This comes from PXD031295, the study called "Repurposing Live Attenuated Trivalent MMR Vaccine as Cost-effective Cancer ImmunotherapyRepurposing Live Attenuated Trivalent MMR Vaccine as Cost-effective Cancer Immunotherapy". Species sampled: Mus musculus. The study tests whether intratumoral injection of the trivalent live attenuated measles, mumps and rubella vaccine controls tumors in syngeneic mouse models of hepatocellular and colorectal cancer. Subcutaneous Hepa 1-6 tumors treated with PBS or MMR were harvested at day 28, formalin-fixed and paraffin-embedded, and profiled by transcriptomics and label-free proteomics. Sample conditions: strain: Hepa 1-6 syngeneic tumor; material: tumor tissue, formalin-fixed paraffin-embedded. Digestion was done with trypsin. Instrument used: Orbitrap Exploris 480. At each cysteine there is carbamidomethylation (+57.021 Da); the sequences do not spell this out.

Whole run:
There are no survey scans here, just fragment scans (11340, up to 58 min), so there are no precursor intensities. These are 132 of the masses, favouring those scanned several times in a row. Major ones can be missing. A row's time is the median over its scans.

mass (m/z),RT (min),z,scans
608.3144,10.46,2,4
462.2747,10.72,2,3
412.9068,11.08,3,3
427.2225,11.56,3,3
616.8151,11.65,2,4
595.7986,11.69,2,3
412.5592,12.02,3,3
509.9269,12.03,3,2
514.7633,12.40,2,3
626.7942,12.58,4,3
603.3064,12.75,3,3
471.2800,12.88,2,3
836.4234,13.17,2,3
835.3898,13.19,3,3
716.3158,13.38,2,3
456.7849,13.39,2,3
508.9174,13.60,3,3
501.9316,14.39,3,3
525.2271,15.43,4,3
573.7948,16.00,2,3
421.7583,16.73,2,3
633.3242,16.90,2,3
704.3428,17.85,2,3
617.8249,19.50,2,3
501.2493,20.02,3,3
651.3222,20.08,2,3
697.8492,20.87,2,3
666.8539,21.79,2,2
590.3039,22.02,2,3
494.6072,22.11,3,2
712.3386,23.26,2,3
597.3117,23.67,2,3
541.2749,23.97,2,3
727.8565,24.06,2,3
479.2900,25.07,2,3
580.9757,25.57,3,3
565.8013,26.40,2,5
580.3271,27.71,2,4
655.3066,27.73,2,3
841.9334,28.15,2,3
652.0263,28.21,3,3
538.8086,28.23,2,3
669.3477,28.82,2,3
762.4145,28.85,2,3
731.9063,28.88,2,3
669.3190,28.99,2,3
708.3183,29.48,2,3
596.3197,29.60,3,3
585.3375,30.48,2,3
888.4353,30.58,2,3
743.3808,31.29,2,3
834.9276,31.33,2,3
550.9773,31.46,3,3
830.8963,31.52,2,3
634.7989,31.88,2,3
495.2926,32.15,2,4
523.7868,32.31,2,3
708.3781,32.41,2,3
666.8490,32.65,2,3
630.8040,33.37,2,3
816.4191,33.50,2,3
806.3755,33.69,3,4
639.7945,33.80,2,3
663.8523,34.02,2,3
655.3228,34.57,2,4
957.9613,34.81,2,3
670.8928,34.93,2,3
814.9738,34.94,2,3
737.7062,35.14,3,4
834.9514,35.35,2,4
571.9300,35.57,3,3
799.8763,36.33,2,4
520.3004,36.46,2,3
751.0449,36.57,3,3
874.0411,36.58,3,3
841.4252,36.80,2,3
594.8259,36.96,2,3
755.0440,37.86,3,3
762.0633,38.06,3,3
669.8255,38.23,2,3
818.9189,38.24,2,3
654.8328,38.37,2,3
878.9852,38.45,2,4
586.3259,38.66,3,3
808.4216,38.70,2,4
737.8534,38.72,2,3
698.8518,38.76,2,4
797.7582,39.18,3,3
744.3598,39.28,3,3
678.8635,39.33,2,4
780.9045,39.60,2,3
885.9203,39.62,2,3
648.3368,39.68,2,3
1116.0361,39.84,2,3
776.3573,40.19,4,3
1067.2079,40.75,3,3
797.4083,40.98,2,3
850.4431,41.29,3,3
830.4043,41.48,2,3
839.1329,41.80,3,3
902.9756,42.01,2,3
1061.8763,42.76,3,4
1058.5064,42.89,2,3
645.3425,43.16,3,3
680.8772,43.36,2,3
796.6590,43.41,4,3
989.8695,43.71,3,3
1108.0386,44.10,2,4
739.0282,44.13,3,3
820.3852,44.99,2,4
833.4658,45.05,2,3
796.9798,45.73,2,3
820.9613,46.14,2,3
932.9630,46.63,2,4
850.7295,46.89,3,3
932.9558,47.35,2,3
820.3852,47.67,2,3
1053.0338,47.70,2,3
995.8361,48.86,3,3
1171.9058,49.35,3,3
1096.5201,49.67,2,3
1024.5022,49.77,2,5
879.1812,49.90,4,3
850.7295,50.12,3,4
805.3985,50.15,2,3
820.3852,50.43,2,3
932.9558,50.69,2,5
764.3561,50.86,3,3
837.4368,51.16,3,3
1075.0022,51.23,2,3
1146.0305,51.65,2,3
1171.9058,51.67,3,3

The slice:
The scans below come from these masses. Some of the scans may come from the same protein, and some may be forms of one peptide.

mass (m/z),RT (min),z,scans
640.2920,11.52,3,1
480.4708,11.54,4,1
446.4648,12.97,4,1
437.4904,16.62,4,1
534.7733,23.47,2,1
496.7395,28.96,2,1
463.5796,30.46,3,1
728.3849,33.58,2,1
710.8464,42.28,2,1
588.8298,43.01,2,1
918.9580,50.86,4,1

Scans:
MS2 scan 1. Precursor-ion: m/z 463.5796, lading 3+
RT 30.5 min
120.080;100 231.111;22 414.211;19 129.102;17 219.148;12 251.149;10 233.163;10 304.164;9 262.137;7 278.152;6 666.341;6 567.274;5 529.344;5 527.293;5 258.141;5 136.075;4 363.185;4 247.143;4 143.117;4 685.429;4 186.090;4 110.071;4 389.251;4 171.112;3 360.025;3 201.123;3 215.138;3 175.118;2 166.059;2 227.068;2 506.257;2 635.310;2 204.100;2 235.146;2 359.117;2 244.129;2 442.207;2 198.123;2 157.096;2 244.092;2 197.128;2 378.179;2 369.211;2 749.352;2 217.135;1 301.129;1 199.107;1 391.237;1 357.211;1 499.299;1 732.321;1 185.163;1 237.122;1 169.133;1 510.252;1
Putative peptide: IHYLLNEDIMK
Reliability: secure, 99%
Protein: Pregnancy zone protein (Pzp, Q61838)
Matched peaks:
110.071  imm H
129.102  y1-18
136.075  imm Y
251.149  b2
278.152  y2
391.237  y3
414.211  b3
499.299  a4
506.257  y4
527.293  b4
635.310  y5
732.321  y6-17
749.352  y6

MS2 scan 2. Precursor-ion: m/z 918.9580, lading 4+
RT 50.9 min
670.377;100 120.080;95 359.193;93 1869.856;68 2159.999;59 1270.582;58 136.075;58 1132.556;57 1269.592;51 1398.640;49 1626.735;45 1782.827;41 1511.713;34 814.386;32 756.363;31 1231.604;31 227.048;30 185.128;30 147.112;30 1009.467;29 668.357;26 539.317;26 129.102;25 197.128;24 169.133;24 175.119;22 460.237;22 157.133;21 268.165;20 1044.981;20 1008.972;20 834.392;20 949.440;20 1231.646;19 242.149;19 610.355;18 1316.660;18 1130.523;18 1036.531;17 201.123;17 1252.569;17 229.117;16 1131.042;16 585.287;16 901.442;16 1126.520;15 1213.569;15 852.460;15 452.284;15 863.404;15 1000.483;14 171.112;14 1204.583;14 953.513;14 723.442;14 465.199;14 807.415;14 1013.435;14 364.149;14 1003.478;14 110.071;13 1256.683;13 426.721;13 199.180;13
Putative peptide: IAPVASALETTFDVVAAFSGVDLEGGTCSHPLTPDK
Reliability: secure, 99%
Protein: Isoleucine--tRNA ligase, mitochondrial (Iars2, Q8BIJ6)
Matched peaks:
110.071  imm H
120.080  imm F
129.102  y1-18
147.112  y1
157.133  a2
169.133  internal PV-28
171.112  internal VA
185.128  b2
197.128  internal PV
201.123  internal DL-28
229.117  internal DL
242.149  internal VAA
268.165  internal APV
359.193  y3
364.149  internal TFD
452.284  b5
460.237  y4
465.199  internal TTFD
539.317  b6
610.355  b7
670.377  y6
723.442  b8
756.363  y14^2
863.404  y16^2
953.513  b10
1008.972  y19^2
1009.467  y19^2 iso1
1252.569  y12-17
1269.592  y12
1316.660  b13
1398.640  y13
1511.713  y14
1626.735  y15
1782.827  y17
1869.856  y18

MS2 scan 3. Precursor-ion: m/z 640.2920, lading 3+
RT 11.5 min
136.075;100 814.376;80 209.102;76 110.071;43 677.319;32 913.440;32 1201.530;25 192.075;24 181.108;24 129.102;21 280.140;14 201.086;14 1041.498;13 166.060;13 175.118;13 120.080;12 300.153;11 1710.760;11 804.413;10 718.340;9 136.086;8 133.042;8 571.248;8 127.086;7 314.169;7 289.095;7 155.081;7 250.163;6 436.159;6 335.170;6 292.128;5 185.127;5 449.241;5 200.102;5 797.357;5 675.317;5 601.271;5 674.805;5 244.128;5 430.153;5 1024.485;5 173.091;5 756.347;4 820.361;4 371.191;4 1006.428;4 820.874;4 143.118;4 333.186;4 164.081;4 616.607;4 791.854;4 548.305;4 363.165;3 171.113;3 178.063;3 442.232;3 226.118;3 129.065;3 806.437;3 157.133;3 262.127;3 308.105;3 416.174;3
Putative peptide: AHAGAYFCQVHDTQGTR
Reliability: secure, 99%
Protein: Sialoadhesin (Siglec1, Q62230)
Matched peaks:
110.071  imm H
120.080  imm F
129.065  internal AG
133.042  imm C(cam)
136.075  imm Y
175.118  y1
181.108  a2
200.102  internal AGA
209.102  b2
262.127  b3-18
280.140  b3
289.095  internal CQ
292.128  internal GAY
308.105  internal FC
333.186  y3
363.165  internal AGAY
601.271  y10^2
616.607  y16^3
674.805  y11^2
677.319  y6
791.854  y13^2
797.357  y7-17
814.376  y7
820.361  y14^2
913.440  y8
1006.428  b9
1024.485  y9-17
1041.498  y9
1201.530  y10
1710.760  y15

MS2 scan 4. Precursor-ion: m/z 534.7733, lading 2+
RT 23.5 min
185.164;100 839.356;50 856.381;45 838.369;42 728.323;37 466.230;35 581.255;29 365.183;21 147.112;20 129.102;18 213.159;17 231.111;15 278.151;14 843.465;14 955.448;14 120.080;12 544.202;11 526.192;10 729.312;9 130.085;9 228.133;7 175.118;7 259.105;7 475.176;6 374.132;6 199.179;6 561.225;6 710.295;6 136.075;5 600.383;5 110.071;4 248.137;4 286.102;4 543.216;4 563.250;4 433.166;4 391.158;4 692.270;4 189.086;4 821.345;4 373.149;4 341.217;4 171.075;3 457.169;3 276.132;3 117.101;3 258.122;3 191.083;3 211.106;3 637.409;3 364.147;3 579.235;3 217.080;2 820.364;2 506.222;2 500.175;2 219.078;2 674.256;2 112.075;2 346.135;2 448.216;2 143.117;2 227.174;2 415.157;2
Putative peptide: LVQFDTSMK
Reliability: secure, 99%
Protein: Mitochondrial amidoxime reducing component 2 (Mtarc2, Q922Q1)
Matched peaks:
120.080  imm F
129.102  y1-18
130.085  y1-17
147.112  y1
171.075  internal TS-18
185.164  a2
189.086  internal TS
191.083  internal SM-28
213.159  b2
217.080  internal DT
219.078  internal SM
228.133  internal VQ
248.137  internal QF-28
276.132  internal QF
278.151  y2
341.217  b3
346.135  internal FDT-18
364.147  internal FDT
365.183  y3
391.158  internal QFD
448.216  y4-18
466.230  y4
563.250  y5-18
581.255  y5
728.323  y6
838.369  y7-18
839.356  y7-17
856.381  y7
955.448  y8

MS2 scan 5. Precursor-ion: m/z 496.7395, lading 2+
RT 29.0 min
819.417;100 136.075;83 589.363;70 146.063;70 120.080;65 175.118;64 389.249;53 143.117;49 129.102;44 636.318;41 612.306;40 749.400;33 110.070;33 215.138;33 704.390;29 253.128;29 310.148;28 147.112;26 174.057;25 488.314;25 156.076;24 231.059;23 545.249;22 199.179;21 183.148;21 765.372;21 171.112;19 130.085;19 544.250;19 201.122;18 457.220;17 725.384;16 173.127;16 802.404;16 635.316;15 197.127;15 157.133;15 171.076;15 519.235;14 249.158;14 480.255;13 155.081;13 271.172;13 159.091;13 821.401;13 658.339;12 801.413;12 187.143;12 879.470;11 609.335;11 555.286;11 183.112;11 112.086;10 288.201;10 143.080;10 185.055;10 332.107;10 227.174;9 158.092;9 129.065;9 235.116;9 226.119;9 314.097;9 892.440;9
Putative peptide: (ac)-MDDKASVGK
Reliability: secure, 99%
Protein: Rab GTPase-activating protein 1 (Rabgap1, A2AWA9)
Matched peaks:
129.102  y1-18
130.085  y1-17
146.063  a1
147.112  y1
174.057  b1
589.363  y6
704.390  y7
801.413  y8-18
819.417  y8

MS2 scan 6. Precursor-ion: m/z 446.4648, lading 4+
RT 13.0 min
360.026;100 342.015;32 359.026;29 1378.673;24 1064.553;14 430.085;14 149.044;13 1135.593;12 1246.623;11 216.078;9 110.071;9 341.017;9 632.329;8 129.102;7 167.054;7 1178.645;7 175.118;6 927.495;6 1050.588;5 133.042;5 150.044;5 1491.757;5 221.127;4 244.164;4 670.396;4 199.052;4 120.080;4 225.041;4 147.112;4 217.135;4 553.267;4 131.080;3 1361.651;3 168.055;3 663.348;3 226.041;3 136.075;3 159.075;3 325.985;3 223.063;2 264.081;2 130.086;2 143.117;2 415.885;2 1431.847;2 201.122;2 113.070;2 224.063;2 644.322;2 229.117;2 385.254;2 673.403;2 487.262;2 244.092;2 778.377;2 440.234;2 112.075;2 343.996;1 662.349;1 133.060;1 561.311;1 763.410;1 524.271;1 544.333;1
Putative peptide: CMIDQAHQEERPIR
Reliability: secure, 99%
Protein: Eukaryotic translation initiation factor 3 subunit K (Eif3k, Q9DBZ5)
Matched peaks:
110.071  imm H
133.042  a1
175.118  y1
264.081  a2
385.254  y3
524.271  y8-17^2
632.329  y10^2
670.396  y5
927.495  y7
1064.553  y8
1135.593  y9
1246.623  y10-17
1361.651  y11-17
1378.673  y11
1491.757  y12

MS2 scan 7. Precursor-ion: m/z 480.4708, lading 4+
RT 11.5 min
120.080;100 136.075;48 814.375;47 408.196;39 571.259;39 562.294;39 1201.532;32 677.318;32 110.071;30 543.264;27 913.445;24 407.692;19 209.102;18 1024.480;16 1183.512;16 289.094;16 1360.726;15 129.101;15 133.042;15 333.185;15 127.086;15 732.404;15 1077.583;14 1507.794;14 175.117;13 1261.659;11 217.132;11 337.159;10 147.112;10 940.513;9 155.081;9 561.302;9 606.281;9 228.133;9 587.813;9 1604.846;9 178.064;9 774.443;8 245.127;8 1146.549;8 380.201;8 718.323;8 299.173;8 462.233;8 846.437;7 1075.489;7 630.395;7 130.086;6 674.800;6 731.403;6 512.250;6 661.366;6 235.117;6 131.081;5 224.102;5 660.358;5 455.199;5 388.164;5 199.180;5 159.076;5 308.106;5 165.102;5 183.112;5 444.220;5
The same neutral mass as scan 3, at another charge and at about the same time. Recurring here: scan 3's b2, y1, y3, y6, y7, y8, y10 and y11^2.
Putative peptide: AHAGAYFCQVHDTQGTR
Reliability: secure, 99%
Protein: Sialoadhesin (Siglec1, Q62230)
Matched peaks:
110.071  imm H
120.080  imm F
131.081  internal GT-28
133.042  imm C(cam)
136.075  imm Y
159.076  internal GT
175.117  y1
209.102  b2
228.133  internal QV
289.094  internal CQ
308.106  internal FC
333.185  y3
337.159  b4
380.201  a5
388.164  internal CQV
407.692  y7^2
408.196  b5
444.220  y4-17
512.250  y9-18^2
543.264  a6
562.294  y5
571.259  b6
674.800  y11^2
677.318  y6
718.323  b7
814.375  y7
913.445  y8
1024.480  y9-17
1183.512  y10-18
1201.532  y10
Probable co-eluting peptide: GPSAPFVSPHSSTRPPPAK (4+), giving y1 147.112, b2 155.081, y9 940.513, y12 1261.659, y13 1360.726, y14 1507.794, y15 1604.846

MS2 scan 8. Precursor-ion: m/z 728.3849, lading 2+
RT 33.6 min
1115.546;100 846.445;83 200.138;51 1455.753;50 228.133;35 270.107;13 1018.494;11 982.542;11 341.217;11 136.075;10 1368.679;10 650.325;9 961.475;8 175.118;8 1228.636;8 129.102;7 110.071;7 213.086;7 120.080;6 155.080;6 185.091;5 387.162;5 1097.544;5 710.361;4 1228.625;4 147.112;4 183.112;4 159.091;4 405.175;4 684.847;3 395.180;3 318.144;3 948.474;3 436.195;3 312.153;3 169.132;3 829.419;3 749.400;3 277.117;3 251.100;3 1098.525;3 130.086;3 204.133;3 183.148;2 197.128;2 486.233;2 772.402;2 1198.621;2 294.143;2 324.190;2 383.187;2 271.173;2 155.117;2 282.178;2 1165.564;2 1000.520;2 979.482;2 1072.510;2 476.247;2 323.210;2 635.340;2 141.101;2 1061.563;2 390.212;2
Putative peptide: NILPGDPVTLTCR
Reliability: secure, 99%
Protein: Sialoadhesin (Siglec1, Q62230)
Matched peaks:
155.080  internal PG
169.132  internal PV-28
175.118  y1
197.128  internal PV
200.138  a2
228.133  b2
270.107  internal PGD
323.210  b3-18
324.190  b3-17
341.217  b3
436.195  y3
650.325  y5
749.400  y6
829.419  y7-17
846.445  y7
961.475  y8
1018.494  y9
1097.544  y10-18
1098.525  y10-17
1115.546  y10
1228.636  y11
1455.753  prec
Probable co-eluting peptide: DPVPGYSVPAAEHSTITAWGK (3+), giving y1 147.112, y2 204.133, b2 213.086, b3 312.153, y3 390.212, y9 1000.520, y13 1368.679

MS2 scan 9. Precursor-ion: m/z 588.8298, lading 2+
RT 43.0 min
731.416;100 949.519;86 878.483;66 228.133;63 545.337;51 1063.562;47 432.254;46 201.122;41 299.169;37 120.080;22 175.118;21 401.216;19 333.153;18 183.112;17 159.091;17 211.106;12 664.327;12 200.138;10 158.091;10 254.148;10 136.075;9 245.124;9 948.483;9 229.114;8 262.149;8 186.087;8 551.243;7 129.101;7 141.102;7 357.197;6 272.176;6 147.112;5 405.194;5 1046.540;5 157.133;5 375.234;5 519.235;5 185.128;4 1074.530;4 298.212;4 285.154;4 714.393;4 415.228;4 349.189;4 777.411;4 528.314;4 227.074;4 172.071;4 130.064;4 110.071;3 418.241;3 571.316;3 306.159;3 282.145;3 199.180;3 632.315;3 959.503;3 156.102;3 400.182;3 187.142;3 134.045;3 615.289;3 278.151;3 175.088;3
Putative peptide: INAFWIGLSR
Reliability: secure, 99%
Protein: C-type lectin domain family 7 member A (Clec7a, Q6QLQ4)
Matched peaks:
120.080  imm F
158.091  y1-17
159.091  imm W
175.118  y1
183.112  internal LS-18
186.087  internal NA
200.138  a2
201.122  internal LS
211.106  b2-17
228.133  b2
245.124  y2-17
262.149  y2
282.145  b3-17
299.169  b3
333.153  internal NAF
375.234  y3
415.228  y4-17
432.254  y4
519.235  internal NAFW
528.314  y5-17
545.337  y5
615.289  b5-17
632.315  b5
714.393  y6-17
731.416  y6
878.483  y7
949.519  y8
1046.540  y9-17
1063.562  y9
Probable co-eluting peptide: DIGNIISDAMK (2+), giving y1 147.112, y2 278.151, y3 349.189, b4 400.182, y5 551.243, y6 664.327, y7 777.411

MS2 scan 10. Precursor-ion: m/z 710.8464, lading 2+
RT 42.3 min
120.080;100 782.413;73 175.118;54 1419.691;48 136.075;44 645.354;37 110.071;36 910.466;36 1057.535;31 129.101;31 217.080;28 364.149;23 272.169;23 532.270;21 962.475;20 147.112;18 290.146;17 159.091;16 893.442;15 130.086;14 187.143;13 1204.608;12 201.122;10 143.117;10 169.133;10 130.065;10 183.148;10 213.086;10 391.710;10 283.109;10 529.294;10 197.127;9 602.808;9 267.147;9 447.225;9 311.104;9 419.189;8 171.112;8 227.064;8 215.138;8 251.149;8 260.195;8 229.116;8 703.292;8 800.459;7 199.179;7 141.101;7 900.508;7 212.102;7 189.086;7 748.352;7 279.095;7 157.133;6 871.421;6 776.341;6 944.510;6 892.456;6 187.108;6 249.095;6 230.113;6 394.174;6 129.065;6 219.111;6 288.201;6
Putative peptide: TDFFQHLLEDR
Reliability: secure, 99%
Protein: SEC24 homolog B, COPII coat complex component (Sec24b, Q80ZX0)
Matched peaks:
110.071  imm H
120.080  imm F
175.118  y1
189.086  a2
217.080  b2
251.149  internal HL
290.146  y2
364.149  b3
391.710  y6^2
419.189  y3
447.225  y7-17^2
532.270  y4
602.808  y9^2
645.354  y5
776.341  b6
782.413  y6
892.456  y7-18
893.442  y7-17
910.466  y7
1057.535  y8
1204.608  y9

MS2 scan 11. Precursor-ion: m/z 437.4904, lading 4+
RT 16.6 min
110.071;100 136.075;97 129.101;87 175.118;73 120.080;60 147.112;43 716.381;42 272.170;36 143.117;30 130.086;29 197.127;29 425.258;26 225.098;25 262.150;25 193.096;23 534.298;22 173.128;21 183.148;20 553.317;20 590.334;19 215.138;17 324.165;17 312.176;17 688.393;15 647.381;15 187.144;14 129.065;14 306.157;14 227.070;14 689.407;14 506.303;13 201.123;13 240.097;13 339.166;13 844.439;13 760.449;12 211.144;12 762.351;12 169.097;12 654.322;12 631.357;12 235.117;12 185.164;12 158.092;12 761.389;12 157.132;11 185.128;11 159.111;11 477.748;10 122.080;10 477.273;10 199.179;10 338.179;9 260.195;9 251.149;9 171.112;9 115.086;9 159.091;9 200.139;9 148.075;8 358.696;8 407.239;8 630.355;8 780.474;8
Putative peptide: VSHPLLQQQYQLHR
Reliability: secure, 99%
Protein: Protein mono-ADP-ribosyltransferase PARP10 (Parp10, Q8CIE4)
Matched peaks:
110.071  imm H
136.075  imm Y
158.092  y1-17
159.111  a2
169.097  b2-18
175.118  y1
306.157  b3-18
312.176  y2
324.165  b3
358.696  y5^2
425.258  y3
506.303  a5
534.298  b5
553.317  y4
647.381  b6
716.381  y5
844.439  y6

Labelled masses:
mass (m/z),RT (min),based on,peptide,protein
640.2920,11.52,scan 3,AHAGAYFCQVHDTQGTR,Siglec1
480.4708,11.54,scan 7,AHAGAYFCQVHDTQGTR,Siglec1
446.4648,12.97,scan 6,CMIDQAHQEERPIR,Eif3k
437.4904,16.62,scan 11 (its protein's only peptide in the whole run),VSHPLLQQQYQLHR,Parp10 (rests on one peptide)
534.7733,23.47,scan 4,LVQFDTSMK,Mtarc2
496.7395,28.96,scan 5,(ac)-MDDKASVGK,Rabgap1
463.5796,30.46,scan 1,IHYLLNEDIMK,Pzp
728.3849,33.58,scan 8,NILPGDPVTLTCR,Siglec1
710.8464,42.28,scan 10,TDFFQHLLEDR,Sec24b
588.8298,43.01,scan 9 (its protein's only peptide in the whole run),INAFWIGLSR,Clec7a (rests on one peptide)
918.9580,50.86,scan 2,IAPVASALETTFDVVAAFSGVDLEGGTCSHPLTPDK,Iars2

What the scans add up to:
- Scans 3, 7 and 8: 2 peptides of Sialoadhesin (Siglec1, Q62230). These scans cover residues 252-264 and 1313-1329 of its 1695 residues.